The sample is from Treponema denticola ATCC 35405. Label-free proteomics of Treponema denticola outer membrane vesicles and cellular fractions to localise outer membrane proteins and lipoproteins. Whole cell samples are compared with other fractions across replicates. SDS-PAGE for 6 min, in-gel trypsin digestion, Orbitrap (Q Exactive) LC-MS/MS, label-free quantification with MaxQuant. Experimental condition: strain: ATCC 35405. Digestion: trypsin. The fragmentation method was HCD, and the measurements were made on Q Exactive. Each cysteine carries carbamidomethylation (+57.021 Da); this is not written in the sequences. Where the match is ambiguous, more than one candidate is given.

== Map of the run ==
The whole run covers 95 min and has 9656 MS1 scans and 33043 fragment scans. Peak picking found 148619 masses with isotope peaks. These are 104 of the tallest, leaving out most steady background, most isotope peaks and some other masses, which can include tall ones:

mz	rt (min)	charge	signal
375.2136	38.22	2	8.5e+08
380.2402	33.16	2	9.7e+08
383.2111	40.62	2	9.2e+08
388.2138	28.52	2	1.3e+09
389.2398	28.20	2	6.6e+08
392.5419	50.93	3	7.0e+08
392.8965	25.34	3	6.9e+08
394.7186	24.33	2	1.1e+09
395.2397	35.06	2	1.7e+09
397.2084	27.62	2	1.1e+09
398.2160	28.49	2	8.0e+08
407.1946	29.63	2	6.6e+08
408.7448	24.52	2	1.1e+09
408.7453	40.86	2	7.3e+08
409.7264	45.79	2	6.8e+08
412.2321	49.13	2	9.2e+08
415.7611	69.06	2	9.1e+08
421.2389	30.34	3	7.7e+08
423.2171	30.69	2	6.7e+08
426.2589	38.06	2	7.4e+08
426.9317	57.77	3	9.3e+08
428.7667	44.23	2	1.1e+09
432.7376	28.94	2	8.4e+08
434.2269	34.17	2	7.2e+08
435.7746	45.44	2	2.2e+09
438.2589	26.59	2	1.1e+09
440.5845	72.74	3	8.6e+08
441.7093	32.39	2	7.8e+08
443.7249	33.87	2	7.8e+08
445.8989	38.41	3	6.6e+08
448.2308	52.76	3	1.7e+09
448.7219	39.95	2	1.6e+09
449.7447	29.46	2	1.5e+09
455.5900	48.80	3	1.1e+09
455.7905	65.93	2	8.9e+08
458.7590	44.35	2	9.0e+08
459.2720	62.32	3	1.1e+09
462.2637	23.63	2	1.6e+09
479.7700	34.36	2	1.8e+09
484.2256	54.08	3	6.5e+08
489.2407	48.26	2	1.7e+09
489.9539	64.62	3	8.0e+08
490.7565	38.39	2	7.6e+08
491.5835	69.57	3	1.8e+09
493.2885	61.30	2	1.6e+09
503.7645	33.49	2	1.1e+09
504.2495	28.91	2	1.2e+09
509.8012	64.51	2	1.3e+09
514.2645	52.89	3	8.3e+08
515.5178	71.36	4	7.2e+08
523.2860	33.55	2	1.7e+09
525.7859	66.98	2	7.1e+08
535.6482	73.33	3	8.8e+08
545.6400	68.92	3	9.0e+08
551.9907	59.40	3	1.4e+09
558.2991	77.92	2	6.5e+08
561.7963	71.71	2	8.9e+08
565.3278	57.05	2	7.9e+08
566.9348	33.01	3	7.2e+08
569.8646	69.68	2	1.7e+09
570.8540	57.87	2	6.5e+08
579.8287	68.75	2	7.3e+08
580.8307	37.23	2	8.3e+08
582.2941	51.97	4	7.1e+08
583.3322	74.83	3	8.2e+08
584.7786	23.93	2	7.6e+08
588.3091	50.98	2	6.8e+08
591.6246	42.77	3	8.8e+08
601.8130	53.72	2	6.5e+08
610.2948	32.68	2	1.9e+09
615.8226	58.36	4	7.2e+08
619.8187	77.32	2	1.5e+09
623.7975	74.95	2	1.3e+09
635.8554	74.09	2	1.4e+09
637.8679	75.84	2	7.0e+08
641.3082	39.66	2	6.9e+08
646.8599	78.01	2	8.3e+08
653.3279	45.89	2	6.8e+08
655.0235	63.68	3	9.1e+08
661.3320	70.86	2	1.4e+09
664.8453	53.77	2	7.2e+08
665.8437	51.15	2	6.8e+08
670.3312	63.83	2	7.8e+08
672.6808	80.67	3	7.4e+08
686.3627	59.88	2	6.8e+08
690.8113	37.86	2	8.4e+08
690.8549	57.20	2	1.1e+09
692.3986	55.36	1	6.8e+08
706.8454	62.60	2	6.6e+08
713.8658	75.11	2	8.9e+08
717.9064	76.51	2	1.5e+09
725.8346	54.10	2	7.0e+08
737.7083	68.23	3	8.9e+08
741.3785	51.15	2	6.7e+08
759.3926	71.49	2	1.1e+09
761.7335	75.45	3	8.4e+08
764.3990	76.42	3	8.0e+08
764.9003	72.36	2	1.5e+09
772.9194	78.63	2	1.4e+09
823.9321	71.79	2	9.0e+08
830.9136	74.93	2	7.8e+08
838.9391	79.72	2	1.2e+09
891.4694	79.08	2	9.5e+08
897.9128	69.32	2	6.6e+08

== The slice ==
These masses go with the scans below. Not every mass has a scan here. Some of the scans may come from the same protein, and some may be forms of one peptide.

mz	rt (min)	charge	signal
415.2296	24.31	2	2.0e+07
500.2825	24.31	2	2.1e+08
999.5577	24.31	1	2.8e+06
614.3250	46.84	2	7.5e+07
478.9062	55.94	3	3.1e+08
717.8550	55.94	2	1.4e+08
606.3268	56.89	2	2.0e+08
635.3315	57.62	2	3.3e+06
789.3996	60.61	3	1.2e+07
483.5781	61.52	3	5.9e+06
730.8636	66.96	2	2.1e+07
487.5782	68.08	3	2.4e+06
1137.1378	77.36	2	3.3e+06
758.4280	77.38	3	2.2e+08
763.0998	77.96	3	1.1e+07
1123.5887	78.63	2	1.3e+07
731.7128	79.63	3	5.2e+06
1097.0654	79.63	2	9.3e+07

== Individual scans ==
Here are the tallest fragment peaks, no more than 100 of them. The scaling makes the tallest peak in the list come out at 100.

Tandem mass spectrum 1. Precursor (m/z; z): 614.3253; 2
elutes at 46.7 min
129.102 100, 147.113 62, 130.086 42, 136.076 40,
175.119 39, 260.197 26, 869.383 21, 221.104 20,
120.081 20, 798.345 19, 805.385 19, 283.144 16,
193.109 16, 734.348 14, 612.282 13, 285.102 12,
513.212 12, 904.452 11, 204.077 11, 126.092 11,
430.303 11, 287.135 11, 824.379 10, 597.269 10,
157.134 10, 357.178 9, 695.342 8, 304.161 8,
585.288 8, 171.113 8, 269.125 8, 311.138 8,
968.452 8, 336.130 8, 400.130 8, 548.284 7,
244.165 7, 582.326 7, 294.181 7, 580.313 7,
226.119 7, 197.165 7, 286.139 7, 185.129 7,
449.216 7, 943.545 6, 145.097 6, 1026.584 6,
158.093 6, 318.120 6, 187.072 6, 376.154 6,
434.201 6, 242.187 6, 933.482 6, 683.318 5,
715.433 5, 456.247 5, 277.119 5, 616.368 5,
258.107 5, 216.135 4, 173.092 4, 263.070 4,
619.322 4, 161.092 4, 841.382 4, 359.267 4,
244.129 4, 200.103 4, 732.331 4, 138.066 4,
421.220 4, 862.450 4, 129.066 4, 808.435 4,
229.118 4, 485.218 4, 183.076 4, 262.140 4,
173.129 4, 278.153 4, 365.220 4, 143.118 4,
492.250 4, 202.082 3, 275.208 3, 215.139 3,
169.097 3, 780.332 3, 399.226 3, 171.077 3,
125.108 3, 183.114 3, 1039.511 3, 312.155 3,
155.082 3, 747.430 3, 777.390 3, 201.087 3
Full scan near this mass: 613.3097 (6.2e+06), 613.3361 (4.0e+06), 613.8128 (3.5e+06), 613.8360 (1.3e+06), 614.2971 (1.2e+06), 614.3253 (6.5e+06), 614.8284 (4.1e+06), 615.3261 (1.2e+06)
Best hit: HM[Oxidation]DIVADAVIK
Confidence: 99%
Close rivals: none close
Protein: Tyrosine phenol-lyase (tpl, Q73NN4)
Labelled peaks:
129.10,y1-H2O
130.09,y1-NH3
147.11,y1
221.10,b2-CH4SO
242.19,y2-H2O
258.11,internal ADA
260.20,y2
285.10,b2
286.14,internal VAD
336.13,b3-CH4SO
357.18,internal VADA
359.27,y3
376.15,internal M[Oxidation]DI
399.23,internal DIVA
400.13,b3
430.30,y4
449.22,b4-CH4SO
485.22,a4
513.21,b4
548.28,b5-CH4SO
582.33,p-CH4SO++
612.28,b5
616.37,y6
619.32,b6-CH4SO
683.32,b6
715.43,y7
734.35,b7-CH4SO
780.33,b7-H2O
798.35,b7
805.39,b8-CH4SO
869.38,b8
904.45,b9-CH4SO
943.55,y9
968.45,b9
1026.58,y10-CH4SO

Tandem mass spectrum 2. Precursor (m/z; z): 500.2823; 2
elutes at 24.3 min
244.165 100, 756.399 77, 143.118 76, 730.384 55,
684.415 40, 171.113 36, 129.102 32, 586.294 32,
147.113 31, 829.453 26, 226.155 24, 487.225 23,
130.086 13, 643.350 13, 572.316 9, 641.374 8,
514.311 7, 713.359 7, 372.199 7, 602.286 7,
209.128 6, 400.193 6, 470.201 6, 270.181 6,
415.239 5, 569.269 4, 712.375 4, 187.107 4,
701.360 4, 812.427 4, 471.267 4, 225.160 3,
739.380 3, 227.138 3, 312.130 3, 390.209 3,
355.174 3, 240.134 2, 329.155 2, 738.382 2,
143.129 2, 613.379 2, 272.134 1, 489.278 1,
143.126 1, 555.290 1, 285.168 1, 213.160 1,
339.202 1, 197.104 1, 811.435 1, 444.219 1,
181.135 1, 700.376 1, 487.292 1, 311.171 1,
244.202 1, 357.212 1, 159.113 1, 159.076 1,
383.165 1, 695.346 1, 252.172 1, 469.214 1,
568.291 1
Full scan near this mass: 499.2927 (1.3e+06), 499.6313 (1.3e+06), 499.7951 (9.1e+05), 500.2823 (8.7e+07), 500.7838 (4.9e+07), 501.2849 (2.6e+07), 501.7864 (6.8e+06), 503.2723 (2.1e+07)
Best hit: GIVSAGRDPK
Confidence: 99%
Close rivals: none close
Protein: Tyrosine phenol-lyase (tpl, Q73NN4)
Labelled peaks:
129.10,y1-H2O
130.09,y1-NH3
143.12,a2
147.11,y1
159.08,internal SA
159.11,internal VS-CO
171.11,b2
187.11,internal VS
213.16,internal IV
226.16,y2-H2O
227.14,y2-NH3
244.17,y2
252.17,b3-H2O
270.18,b3
272.13,internal RD
285.17,internal AGR
329.16,internal GRD
339.20,b4-H2O
357.21,b4
372.20,internal SAGR
400.19,internal AGRD
555.29,y5-NH3
572.32,y5
613.38,a7
641.37,b7
643.35,y6
712.38,y7-H2O
713.36,y7-NH3
730.38,y7
738.38,b8-H2O
756.40,b8
811.44,y8-H2O
812.43,y8-NH3
829.45,y8

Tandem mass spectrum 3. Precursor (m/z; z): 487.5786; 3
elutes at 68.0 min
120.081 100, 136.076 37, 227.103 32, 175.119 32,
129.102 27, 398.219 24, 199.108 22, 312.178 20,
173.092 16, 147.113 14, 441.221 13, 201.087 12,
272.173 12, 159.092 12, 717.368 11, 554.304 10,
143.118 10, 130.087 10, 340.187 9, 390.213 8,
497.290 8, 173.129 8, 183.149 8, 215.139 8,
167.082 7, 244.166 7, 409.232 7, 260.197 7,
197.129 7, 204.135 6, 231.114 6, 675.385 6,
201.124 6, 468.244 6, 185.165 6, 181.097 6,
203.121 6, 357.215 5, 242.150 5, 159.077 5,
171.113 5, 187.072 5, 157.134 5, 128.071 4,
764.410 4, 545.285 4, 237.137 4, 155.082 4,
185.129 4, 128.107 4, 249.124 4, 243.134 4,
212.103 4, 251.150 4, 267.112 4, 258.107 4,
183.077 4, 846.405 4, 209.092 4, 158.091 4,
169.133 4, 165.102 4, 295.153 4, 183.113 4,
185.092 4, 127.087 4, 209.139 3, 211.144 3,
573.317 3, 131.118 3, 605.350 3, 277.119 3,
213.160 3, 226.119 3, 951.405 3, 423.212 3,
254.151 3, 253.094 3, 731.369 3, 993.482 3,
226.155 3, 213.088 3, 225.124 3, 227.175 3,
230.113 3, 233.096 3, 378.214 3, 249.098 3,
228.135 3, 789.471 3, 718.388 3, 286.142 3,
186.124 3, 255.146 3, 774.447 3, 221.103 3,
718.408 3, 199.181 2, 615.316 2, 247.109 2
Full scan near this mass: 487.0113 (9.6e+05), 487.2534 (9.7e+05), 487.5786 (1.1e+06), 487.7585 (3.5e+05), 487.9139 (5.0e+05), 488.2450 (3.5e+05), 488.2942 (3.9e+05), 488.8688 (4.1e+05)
Best hit: [Delta:H(2)C(2)]-EALQFEYIEHR
Confidence: 80%
Close rivals: none of these (20%)
Protein: Tyrosine phenol-lyase (tpl, Q73NN4), if the peptide is right
Labelled peaks:
120.08,Imm-F
128.07,a1
136.08,Imm-Y
157.13,internal AL-CO
158.09,y1-NH3
175.12,y1
185.13,internal AL
199.11,a2
209.09,b2-H2O
215.14,internal IE-CO
225.12,internal IE-H2O
227.10,b2
242.15,internal LQ
243.13,internal IE
249.12,internal FE-CO
277.12,internal FE
295.15,y2-NH3
312.18,y2
340.19,b3
423.21,y3-H2O
441.22,y3
468.24,b4
554.30,y4
615.32,b5
717.37,y5
846.41,y6
993.48,y7

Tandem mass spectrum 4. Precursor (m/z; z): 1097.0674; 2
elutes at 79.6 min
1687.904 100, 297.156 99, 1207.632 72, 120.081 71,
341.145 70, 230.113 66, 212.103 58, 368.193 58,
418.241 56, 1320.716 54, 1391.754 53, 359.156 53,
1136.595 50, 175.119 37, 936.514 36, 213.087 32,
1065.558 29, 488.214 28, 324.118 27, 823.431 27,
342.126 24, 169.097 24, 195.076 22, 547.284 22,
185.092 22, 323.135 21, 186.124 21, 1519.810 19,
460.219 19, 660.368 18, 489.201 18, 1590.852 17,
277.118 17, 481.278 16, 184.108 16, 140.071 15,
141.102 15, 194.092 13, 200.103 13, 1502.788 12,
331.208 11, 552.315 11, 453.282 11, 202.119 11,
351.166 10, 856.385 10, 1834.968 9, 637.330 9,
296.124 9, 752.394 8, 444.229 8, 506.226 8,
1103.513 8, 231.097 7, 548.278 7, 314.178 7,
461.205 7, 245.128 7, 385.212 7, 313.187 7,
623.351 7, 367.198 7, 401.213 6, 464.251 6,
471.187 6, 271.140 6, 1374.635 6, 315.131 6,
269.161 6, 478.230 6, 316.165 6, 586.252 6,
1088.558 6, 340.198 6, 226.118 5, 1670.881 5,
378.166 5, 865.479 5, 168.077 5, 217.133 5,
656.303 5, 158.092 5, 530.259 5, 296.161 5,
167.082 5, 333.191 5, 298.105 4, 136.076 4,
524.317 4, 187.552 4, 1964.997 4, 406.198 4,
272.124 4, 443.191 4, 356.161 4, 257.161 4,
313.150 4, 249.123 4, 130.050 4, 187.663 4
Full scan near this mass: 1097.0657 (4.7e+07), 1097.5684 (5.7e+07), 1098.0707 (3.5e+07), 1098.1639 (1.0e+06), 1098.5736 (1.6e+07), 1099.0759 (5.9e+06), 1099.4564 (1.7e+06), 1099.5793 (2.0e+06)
Best hit: QTEFPAQALAAELYIESGVR
Confidence: 99%
Close rivals: none close
Protein: Tyrosine phenol-lyase (tpl, Q73NN4)
Labelled peaks:
120.08,Imm-F
136.08,Imm-Y
141.10,internal PA-CO
158.09,y1-NH3
169.10,internal PA
175.12,y1
200.10,internal AQ
202.12,a2
212.10,b2-H2O
213.09,b2-NH3
217.13,internal FP-CO
230.11,b2
231.10,internal TE
245.13,internal FP
249.12,internal EF-CO
257.16,y2-NH3
271.14,internal AQA
272.12,internal AAE
277.12,internal EF
297.16,internal PAQ
313.19,internal QAL
316.17,internal FPA
331.21,y3
341.15,b3-H2O
342.13,b3-NH3
359.16,b3
368.19,internal PAQA
378.17,internal TEF
401.21,y4-NH3
406.20,internal ELY
418.24,y4
478.23,a4
481.28,internal PAQAL
488.21,b4-H2O
489.20,b4-NH3
506.23,b4
530.26,y5-NH3
547.28,y5
552.32,internal PAQALA
586.25,b5-NH3
656.30,b6-H2O
660.37,y6
823.43,y7
856.39,b8-NH3
936.51,y8
1065.56,y9
1088.56,p-NH3++
1136.60,y10
1207.63,y11
1320.72,y12
1391.75,y13
1502.79,y14-NH3
1519.81,y14
1590.85,y15
1670.88,y16-NH3
1687.90,y16
1834.97,y17

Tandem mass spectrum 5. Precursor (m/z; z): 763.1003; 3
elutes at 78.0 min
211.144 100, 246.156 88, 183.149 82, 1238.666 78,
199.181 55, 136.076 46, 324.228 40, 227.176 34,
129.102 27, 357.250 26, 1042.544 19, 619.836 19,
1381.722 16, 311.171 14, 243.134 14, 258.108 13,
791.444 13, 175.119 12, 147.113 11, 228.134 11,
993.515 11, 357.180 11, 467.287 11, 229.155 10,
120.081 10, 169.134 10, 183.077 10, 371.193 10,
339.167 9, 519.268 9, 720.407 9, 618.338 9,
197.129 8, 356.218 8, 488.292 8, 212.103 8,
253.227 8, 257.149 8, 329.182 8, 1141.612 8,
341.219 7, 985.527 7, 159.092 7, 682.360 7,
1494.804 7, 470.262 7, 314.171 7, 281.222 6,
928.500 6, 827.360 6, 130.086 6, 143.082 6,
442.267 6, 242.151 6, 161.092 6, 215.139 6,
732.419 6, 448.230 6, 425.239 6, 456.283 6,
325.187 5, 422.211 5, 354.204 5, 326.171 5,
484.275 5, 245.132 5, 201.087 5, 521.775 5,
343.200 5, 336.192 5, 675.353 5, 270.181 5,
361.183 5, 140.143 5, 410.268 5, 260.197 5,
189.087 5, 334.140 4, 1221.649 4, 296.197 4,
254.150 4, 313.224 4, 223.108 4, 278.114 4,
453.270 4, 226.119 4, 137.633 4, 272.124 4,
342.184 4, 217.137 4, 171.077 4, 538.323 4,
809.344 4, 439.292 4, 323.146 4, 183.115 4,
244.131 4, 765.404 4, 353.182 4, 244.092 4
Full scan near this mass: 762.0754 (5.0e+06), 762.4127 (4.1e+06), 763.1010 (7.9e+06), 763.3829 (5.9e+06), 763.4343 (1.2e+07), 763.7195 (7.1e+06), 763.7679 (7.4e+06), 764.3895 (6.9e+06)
Best hit: LLEAGVPIIE[Methyl]PVGGHAVFLDAR
Confidence: 90%
Close rivals: none close
Protein: Tyrosine phenol-lyase (tpl, Q73NN4)
Labelled peaks:
120.08,Imm-F
175.12,y1
199.18,a2
227.18,b2
228.13,internal AGV
246.16,y2
254.15,internal GVP
258.11,internal EAG
311.17,y5++
314.17,internal LEA
323.15,internal GGHA
324.23,internal PII
325.19,internal AGVP
336.19,internal IE[Methyl]P-H2O
354.20,internal IE[Methyl]P
356.22,b3
357.18,internal EAGV
361.18,y3
371.19,internal LEAG
448.23,internal PVGGH
453.27,internal IE[Methyl]PV
456.28,a5
467.29,internal PIIE[Methyl]
484.28,b5
519.27,internal PVGGHA
521.78,y10++
619.84,y12++
682.36,y13-H2O++
720.41,y6
791.44,y7
928.50,y8
985.53,y9
1042.54,y10
1141.61,y11
1221.65,y12-NH3
1238.67,y12
1381.72,y13
1494.80,y14

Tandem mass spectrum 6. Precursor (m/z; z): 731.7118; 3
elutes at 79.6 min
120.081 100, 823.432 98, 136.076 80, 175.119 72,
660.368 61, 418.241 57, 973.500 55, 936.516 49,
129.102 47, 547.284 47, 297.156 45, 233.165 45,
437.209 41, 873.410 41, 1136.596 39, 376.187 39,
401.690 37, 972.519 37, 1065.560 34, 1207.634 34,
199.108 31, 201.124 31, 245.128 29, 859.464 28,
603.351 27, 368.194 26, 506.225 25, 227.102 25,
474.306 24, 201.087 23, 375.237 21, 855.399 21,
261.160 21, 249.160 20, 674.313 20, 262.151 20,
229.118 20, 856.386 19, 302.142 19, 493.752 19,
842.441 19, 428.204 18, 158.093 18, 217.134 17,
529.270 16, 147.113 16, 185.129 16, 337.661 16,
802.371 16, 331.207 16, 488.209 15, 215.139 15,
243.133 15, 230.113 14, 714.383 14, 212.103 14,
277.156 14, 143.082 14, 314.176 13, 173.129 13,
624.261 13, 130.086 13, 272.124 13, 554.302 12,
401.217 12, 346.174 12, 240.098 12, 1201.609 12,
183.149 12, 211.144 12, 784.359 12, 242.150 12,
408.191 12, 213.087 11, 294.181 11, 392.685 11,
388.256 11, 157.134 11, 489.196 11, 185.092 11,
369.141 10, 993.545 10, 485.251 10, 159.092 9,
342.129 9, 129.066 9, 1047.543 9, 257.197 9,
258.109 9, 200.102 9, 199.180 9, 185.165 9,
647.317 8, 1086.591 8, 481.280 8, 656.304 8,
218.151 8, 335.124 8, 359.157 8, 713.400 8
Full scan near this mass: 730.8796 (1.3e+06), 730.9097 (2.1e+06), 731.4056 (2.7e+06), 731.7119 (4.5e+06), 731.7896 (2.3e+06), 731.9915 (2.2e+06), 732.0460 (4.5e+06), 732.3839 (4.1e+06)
Same neutral mass as scan 4, in a different charge state and at about the same time. The peaks in common include scan 4's y4, y5, y6, y7, y8, y9, y10 and y11.
Best hit: QTEFPAQALAAELYIESGVR
Confidence: 99%
Close rivals: none close
Protein: Tyrosine phenol-lyase (tpl, Q73NN4)
Labelled peaks:
120.08,Imm-F
136.08,Imm-Y
143.08,internal AA
157.13,internal AL-CO
158.09,y1-NH3
175.12,y1
185.13,internal AL
200.10,internal AQ
201.09,internal AE
212.10,b2-H2O
213.09,b2-NH3
215.14,internal EL-CO
217.13,internal FP-CO
230.11,b2
243.13,internal EL
245.13,internal FP
249.16,internal LY-CO
272.12,internal AAE
277.16,internal LY
297.16,internal PAQ
331.21,y3
342.13,b3-NH3
359.16,b3
368.19,internal PAQA
401.22,y4-NH3
418.24,y4
481.28,internal PAQAL
489.20,b4-NH3
506.23,b4
529.27,y5-H2O
547.28,y5
656.30,b6-H2O
660.37,y6
674.31,b6
784.36,b7-H2O
802.37,b7
823.43,y7
855.40,b8-H2O
856.39,b8-NH3
873.41,b8
936.52,y8
973.50,y18-H2O++
1047.54,y9-H2O
1065.56,y9
1136.60,y10
1207.63,y11

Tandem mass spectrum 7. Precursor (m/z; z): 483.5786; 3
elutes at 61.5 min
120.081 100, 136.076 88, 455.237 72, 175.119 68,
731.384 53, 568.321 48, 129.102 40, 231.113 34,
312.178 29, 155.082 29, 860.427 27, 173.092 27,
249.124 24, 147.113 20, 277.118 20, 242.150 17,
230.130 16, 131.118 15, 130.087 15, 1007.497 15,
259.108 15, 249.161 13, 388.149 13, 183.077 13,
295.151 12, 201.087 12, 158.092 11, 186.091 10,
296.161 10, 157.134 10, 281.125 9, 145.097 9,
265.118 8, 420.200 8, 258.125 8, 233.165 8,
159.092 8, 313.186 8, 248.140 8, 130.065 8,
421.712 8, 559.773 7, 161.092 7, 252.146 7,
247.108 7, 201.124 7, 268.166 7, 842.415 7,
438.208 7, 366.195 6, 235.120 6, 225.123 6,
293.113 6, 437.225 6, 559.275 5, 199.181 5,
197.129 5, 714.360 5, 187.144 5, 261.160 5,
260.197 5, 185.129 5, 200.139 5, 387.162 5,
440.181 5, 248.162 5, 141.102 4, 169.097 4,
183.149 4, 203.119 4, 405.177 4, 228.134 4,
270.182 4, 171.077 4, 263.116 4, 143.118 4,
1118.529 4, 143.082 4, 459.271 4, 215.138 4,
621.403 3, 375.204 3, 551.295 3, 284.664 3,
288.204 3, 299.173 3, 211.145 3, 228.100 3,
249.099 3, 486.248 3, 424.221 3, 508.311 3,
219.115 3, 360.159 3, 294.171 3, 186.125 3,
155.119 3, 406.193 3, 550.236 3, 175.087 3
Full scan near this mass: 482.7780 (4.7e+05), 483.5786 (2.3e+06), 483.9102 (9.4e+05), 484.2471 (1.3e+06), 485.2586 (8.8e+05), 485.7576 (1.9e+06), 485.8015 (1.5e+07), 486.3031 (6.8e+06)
Best hit: EALQFEYIE[Methyl]HR
Confidence: 90%
Close rivals: none close
Protein: Tyrosine phenol-lyase (tpl, Q73NN4)
Labelled peaks:
120.08,Imm-F
136.08,Imm-Y
157.13,internal AL-CO
158.09,y1-NH3
173.09,a2
175.12,y1
183.08,b2-H2O
185.13,internal AL
201.09,b2
219.12,y3-H2O++
242.15,internal LQ
249.12,internal FE-CO
259.11,internal FE-H2O
263.12,internal E[Methyl]H-H2O
265.12,internal EY-CO
277.12,internal FE
281.13,internal E[Methyl]H
284.66,y4++
293.11,internal EY
295.15,y2-NH3
296.16,b3-H2O
312.18,y2
313.19,internal ALQ
366.20,y5++
405.18,internal QFE
421.71,y6-H2O++
424.22,b4-H2O
437.23,y3-H2O
438.21,y3-NH3
440.18,internal FEY
455.24,y3
551.30,y4-NH3
559.28,y8-H2O++
559.77,y8-NH3++
568.32,y4
714.36,y5-NH3
731.38,y5
842.42,y6-H2O
860.43,y6
1007.50,y7
1118.53,y8-NH3

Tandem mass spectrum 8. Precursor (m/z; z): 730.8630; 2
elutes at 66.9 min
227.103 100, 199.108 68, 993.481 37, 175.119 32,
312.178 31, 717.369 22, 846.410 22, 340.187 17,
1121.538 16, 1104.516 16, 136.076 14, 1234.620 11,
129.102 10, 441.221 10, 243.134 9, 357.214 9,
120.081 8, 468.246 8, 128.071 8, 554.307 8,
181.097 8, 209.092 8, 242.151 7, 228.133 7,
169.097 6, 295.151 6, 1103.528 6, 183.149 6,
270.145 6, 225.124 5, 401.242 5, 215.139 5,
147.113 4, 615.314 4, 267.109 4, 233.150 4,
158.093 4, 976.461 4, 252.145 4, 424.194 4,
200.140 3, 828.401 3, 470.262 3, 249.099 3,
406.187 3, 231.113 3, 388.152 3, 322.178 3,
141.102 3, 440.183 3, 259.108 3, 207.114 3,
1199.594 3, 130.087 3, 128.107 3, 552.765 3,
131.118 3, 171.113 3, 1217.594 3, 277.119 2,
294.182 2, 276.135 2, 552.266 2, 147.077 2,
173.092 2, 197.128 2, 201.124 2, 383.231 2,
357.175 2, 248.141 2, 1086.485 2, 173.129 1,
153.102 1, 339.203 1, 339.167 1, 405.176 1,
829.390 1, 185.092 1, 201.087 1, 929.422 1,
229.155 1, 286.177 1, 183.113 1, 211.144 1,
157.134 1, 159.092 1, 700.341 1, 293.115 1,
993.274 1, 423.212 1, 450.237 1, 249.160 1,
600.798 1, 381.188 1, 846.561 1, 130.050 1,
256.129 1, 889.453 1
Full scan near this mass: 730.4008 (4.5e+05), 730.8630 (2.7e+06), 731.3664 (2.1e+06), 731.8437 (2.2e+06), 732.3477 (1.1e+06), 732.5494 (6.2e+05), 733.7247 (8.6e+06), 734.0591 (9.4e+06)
Best hit: [Delta:H(2)C(2)]-EALQFEYIEHR
Confidence: 85%
Close rivals: none of these (15%)
Protein: Tyrosine phenol-lyase (tpl, Q73NN4)
Labelled peaks:
120.08,Imm-F
128.07,a1
136.08,Imm-Y
158.09,y1-NH3
175.12,y1
199.11,a2
209.09,b2-H2O
215.14,internal IE-CO
225.12,internal IE-H2O
227.10,b2
242.15,internal LQ
243.13,internal IE
248.14,internal QF-CO
249.10,internal EH-H2O
259.11,internal FE-H2O
267.11,internal EH
276.14,internal QF
277.12,internal FE
293.12,internal EY
295.15,y2-NH3
312.18,y2
322.18,b3-H2O
340.19,b3
405.18,internal QFE
423.21,y3-H2O
424.19,y3-NH3
440.18,internal FEY
441.22,y3
450.24,b4-H2O
468.25,b4
552.27,y8-H2O++
552.77,y8-NH3++
554.31,y4
615.31,b5
700.34,y5-NH3
717.37,y5
828.40,y6-H2O
829.39,y6-NH3
846.41,y6
976.46,y7-NH3
993.48,y7
1103.53,y8-H2O
1104.52,y8-NH3
1121.54,y8
1217.59,y9-NH3
1234.62,y9

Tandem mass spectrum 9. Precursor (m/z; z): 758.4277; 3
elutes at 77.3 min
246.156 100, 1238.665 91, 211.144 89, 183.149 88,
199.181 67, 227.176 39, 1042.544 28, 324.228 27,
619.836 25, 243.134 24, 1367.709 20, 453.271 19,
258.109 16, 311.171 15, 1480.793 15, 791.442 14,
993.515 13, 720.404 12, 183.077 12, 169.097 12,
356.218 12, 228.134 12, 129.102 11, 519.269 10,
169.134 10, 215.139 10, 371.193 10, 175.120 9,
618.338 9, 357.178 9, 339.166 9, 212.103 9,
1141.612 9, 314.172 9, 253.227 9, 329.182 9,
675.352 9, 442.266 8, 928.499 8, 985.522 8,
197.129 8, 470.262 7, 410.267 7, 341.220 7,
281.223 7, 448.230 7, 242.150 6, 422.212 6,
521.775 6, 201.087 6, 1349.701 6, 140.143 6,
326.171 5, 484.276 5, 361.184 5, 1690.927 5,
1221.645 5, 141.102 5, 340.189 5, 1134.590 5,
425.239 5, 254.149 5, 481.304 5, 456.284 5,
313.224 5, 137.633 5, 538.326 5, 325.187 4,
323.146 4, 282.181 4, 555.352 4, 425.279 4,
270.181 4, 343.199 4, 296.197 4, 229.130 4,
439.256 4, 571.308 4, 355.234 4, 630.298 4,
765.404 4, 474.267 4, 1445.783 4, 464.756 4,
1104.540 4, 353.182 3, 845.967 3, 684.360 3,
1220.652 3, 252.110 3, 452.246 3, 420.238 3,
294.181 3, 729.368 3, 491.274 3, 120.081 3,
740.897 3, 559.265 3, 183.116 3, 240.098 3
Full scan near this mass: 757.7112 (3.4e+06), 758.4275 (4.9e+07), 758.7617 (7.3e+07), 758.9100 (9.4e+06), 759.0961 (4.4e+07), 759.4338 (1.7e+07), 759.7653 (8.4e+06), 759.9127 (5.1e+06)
Relative to scan 5, this peptide measures about 14.02 Da lighter. The peaks in common include that scan's y7, y8, y9, y10, y10++, y11, y12 and y12++. Moved by the same mass: scan 5's y13 to 1367.71, y14 to 1480.79.
Best hit: LLEAGVPIIEPVGGHAVFLDAR
Confidence: 99%
Close rivals: none close
Protein: Tyrosine phenol-lyase (tpl, Q73NN4)
Labelled peaks:
120.08,Imm-F
169.13,internal VP-CO
175.12,y1
183.08,internal EA-H2O
183.15,internal PI-CO
197.13,internal VP
199.18,a2
201.09,internal EA
211.14,internal PI
215.14,internal LE-CO
227.18,b2
228.13,internal AGV
229.13,y2-NH3
240.10,internal EAG-H2O
243.13,internal LE
246.16,y2
252.11,internal GGH
254.15,internal GVP
258.11,internal EAG
311.17,y5++
314.17,internal LEA
323.15,internal GGHA
324.23,internal PII
325.19,internal AGVP
326.17,internal EPV
340.19,internal IEP
356.22,b3
357.18,internal EAGV
361.18,y3
371.19,internal LEAG
439.26,internal IEPV
448.23,internal PVGGH
453.27,internal PIIE
456.28,a5
464.76,y8++
474.27,y4
484.28,b5
519.27,internal PVGGHA
521.78,y10++
571.31,y11++
619.84,y12++
675.35,y13-H2O++
684.36,y13++
720.40,y6
740.90,y14++
791.44,y7
845.97,y16++
928.50,y8
985.52,y9
1042.54,y10
1141.61,y11
1220.65,y12-H2O
1221.65,y12-NH3
1238.67,y12
1349.70,y13-H2O
1367.71,y13
1480.79,y14
1690.93,y16

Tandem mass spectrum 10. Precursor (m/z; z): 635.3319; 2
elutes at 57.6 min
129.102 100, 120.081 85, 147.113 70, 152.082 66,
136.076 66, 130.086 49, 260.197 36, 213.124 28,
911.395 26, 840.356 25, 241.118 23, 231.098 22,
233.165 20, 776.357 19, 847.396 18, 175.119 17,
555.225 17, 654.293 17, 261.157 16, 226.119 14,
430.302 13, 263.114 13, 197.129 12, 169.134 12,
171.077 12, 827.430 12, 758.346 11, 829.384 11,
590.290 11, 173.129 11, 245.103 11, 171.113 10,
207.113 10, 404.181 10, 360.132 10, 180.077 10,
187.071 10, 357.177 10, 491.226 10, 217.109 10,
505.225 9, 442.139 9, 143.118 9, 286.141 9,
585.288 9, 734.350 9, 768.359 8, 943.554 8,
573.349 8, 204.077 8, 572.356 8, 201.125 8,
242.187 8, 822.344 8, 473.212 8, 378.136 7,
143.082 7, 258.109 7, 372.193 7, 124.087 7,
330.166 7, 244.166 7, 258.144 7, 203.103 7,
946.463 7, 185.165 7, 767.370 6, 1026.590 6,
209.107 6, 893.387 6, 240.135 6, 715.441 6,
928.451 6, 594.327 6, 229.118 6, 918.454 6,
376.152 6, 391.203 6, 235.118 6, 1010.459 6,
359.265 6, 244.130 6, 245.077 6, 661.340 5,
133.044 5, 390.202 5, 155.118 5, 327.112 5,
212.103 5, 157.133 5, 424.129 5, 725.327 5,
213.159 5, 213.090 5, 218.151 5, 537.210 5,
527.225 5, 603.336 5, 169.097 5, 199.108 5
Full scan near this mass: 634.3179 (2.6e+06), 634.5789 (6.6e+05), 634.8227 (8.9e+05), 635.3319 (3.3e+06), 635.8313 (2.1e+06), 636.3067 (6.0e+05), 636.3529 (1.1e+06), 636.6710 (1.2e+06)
Compared with scan 1, the neutral mass is about 42.01 Da heavier. Recurring here: that scan's y1, y2, y3, y4, y7 and y9. Moved by the same mass: that scan's b2 to 327.11, b3 to 442.14, b4 to 555.23, b5 to 654.29, b6 to 725.33.
Best hit: [Acetyl]-HM[Oxidation]DIVADAVIK
Confidence: 90%
Close rivals: none close
Protein: Tyrosine phenol-lyase (tpl, Q73NN4)
Labelled peaks:
129.10,y1-H2O
130.09,y1-NH3
147.11,y1
152.08,a1
180.08,b1
242.19,y2-H2O
258.11,internal ADA
260.20,y2
263.11,b2-CH4SO
286.14,internal VAD
327.11,b2
357.18,internal VADA
359.27,y3
376.15,internal M[Oxidation]DI
424.13,b3-H2O
430.30,y4
442.14,b3
491.23,b4-CH4SO
527.23,a4
537.21,b4-H2O
555.23,b4
590.29,b5-CH4SO
654.29,b5
715.44,y7
725.33,b6
776.36,b7-CH4SO
822.34,b7-H2O
840.36,b7
847.40,b8-CH4SO
893.39,b8-H2O
911.40,b8
943.55,y9
946.46,b9-CH4SO
1010.46,b9
1026.59,y10-CH4SO

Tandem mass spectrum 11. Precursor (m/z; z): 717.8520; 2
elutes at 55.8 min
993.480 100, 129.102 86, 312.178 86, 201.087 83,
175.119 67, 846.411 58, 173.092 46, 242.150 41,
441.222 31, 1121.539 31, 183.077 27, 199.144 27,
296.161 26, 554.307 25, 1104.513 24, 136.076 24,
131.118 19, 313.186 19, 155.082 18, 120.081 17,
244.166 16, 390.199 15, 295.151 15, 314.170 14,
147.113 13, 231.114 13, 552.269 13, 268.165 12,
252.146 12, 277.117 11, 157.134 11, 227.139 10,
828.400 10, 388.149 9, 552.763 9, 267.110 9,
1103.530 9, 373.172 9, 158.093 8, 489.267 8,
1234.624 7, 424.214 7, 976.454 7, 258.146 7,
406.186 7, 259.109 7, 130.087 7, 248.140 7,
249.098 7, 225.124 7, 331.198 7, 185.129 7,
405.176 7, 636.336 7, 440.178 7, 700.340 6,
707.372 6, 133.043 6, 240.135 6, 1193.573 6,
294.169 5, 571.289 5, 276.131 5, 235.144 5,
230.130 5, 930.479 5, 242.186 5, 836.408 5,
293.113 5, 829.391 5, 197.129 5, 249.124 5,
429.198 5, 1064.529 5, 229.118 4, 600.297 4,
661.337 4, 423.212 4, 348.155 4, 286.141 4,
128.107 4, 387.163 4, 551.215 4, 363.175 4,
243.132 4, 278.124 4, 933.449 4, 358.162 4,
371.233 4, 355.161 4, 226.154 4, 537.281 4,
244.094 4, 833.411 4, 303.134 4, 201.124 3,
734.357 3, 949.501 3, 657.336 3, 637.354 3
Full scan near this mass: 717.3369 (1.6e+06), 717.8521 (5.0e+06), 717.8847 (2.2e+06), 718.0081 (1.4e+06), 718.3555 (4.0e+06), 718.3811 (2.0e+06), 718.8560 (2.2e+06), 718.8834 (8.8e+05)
Compared with scan 7, this peptide measures about 14.02 Da lighter. Shared peaks include that scan's b2, y1 and y2. Shifted by that mass: that scan's y3 to 441.22, y4 to 554.31, y6 to 846.41, y7 to 993.48.
Best hit: EALQFEYIEHR
Confidence: 99%
Close rivals: none close
Protein: Tyrosine phenol-lyase (tpl, Q73NN4)
Labelled peaks:
120.08,Imm-F
136.08,Imm-Y
157.13,internal AL-CO
158.09,y1-NH3
173.09,a2
175.12,y1
183.08,b2-H2O
185.13,internal AL
201.09,b2
225.12,internal IE-H2O
242.15,internal LQ
243.13,internal IE
249.10,internal EH-H2O
249.12,internal FE-CO
259.11,internal FE-H2O
267.11,internal EH
277.12,internal FE
293.11,internal EY
294.17,y2-H2O
295.15,y2-NH3
296.16,b3-H2O
312.18,y2
313.19,internal ALQ
314.17,b3
405.18,internal QFE
423.21,y3-H2O
441.22,y3
537.28,y4-NH3
552.27,y8-H2O++
552.76,y8-NH3++
554.31,y4
571.29,b5-H2O
828.40,y6-H2O
829.39,y6-NH3
846.41,y6
976.45,y7-NH3
993.48,y7
1103.53,y8-H2O
1104.51,y8-NH3
1121.54,y8
1234.62,y9

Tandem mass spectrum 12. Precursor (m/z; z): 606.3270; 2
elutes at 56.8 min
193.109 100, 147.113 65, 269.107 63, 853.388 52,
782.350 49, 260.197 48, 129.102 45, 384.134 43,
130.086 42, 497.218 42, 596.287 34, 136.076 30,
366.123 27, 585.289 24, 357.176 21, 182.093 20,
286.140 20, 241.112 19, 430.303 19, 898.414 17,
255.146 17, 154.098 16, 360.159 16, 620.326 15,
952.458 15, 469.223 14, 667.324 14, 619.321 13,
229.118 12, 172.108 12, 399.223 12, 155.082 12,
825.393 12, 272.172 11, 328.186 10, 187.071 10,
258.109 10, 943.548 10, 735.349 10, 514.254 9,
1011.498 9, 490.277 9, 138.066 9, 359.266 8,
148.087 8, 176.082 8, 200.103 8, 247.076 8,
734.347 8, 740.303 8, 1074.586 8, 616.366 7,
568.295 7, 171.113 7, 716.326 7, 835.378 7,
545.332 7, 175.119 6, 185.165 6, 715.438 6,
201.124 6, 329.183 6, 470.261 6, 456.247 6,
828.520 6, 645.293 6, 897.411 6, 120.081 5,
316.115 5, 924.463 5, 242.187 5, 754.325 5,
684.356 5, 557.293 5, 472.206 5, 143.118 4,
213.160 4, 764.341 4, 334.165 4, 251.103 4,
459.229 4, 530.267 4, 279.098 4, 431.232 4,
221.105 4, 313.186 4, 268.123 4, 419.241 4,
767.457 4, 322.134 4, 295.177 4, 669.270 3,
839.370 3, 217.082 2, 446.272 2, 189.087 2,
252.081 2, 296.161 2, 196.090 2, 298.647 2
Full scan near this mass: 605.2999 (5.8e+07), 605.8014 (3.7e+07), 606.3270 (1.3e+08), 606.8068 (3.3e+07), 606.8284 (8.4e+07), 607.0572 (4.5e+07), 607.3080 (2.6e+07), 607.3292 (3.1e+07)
Against scan 1, this peptide measures about 16.00 Da lighter. Shared peaks include that scan's y1, y2, y3, y4, y6, y7 and y9. Shifted by that mass: scan 1's b2 to 269.11, b3 to 384.13, b4 to 497.22, b5 to 596.29, b6 to 667.32.
Best hit: HMDIVADAVIK
Confidence: 99%
Close rivals: none close
Protein: Tyrosine phenol-lyase (tpl, Q73NN4)
Labelled peaks:
129.10,y1-H2O
130.09,y1-NH3
143.12,internal VA-CO
147.11,y1
171.11,internal VA
185.17,internal IV-CO
187.07,internal AD
201.12,internal DI-CO
213.16,internal IV
229.12,internal DI
241.11,a2
242.19,y2-H2O
247.08,internal MD
258.11,internal ADA
260.20,y2
269.11,b2
286.14,internal VAD
298.65,b5++
328.19,internal DIV
334.17,b6++
357.18,internal VADA
359.27,y3
360.16,internal MDI
366.12,b3-H2O
384.13,b3
399.22,internal DIVA
430.30,y4
459.23,internal MDIV
469.22,a4
497.22,b4
545.33,y5
568.30,a5
596.29,b5
616.37,y6
667.32,b6
715.44,y7
764.34,b7-H2O
782.35,b7
825.39,a8
828.52,y8
835.38,b8-H2O
853.39,b8
924.46,a9
943.55,y9
952.46,b9
1074.59,y10

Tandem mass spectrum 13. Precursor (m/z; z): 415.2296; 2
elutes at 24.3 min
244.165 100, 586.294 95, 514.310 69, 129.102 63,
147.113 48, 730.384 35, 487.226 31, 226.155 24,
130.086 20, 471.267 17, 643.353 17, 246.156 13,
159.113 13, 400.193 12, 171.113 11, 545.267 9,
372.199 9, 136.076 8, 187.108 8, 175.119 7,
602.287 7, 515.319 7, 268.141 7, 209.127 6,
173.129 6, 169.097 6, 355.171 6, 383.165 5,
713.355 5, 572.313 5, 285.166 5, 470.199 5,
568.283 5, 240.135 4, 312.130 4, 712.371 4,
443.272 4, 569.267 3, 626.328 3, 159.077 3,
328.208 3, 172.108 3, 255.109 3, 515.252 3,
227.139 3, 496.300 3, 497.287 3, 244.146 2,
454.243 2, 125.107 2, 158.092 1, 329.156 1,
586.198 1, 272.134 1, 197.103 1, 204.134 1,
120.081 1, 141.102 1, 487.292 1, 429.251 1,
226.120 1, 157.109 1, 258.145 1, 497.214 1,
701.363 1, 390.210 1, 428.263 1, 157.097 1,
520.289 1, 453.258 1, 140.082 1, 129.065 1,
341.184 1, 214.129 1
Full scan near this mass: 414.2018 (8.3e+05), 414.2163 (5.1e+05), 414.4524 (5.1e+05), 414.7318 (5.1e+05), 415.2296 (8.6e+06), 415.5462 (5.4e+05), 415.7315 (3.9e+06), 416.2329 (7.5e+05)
Relative to scan 2, this peptide measures about 170.11 Da lighter. The two peak together, so the shorter may have broken off the longer in the ion source. The peaks in common include scan 2's y1, y2, y5, y6 and y7. Moved by the same mass: that scan's b4 to 187.11 (b2 here), b7 to 471.27 (b5 here), b8 to 586.29 (b6 here).
Best hit: VSAGRDPK
Confidence: 99%
Close rivals: none close
Protein: Tyrosine phenol-lyase (tpl, Q73NN4)
Labelled peaks:
129.07,internal AG
129.10,y1-H2O
130.09,y1-NH3
147.11,y1
159.08,internal SA
159.11,a2
169.10,b2-H2O
187.11,b2
214.13,internal GR
226.16,y2-H2O
227.14,y2-NH3
240.14,b3-H2O
244.17,y2
258.15,b3
272.13,internal RD
285.17,internal AGR
329.16,internal GRD
341.18,y3-H2O
372.20,internal SAGR
400.19,internal AGRD
443.27,a5
453.26,b5-H2O
454.24,b5-NH3
471.27,b5
497.29,y4-H2O
568.28,b6-H2O
569.27,b6-NH3
572.31,y5
586.29,b6
626.33,y6-NH3
643.35,y6
712.37,y7-H2O
713.36,y7-NH3
730.38,y7

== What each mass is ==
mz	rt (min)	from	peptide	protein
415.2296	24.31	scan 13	VSAGRDPK	tpl
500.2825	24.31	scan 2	GIVSAGRDPK	tpl
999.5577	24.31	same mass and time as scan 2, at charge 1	GIVSAGRDPK	tpl
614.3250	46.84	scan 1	HM[Oxidation]DIVADAVIK	tpl
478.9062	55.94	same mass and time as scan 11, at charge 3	EALQFEYIEHR	tpl
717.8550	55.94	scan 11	EALQFEYIEHR	tpl
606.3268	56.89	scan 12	HMDIVADAVIK	tpl
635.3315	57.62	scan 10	[Acetyl]-HM[Oxidation]DIVADAVIK	tpl
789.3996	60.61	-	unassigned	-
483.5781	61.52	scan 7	EALQFEYIE[Methyl]HR	tpl
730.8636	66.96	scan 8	[Delta:H(2)C(2)]-EALQFEYIEHR	tpl
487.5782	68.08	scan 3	[Delta:H(2)C(2)]-EALQFEYIEHR (uncertain)	tpl, if the peptide is right
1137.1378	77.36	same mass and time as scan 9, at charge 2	LLEAGVPIIEPVGGHAVFLDAR	tpl
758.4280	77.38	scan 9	LLEAGVPIIEPVGGHAVFLDAR	tpl
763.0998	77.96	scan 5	LLEAGVPIIE[Methyl]PVGGHAVFLDAR	tpl
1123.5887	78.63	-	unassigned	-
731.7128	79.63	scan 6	QTEFPAQALAAELYIESGVR	tpl
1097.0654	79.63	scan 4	QTEFPAQALAAELYIESGVR	tpl

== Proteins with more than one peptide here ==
- Scans 1, 2, 4, 5, 6, 7, 8, 9, 10, 11, 12 and 13: 6 peptides of Tyrosine phenol-lyase (tpl, Q73NN4). These scans cover residues 311-321, 332-353, 361-380, 385-394 and 419-429 of its 459 residues. Scan 3 may belong here too.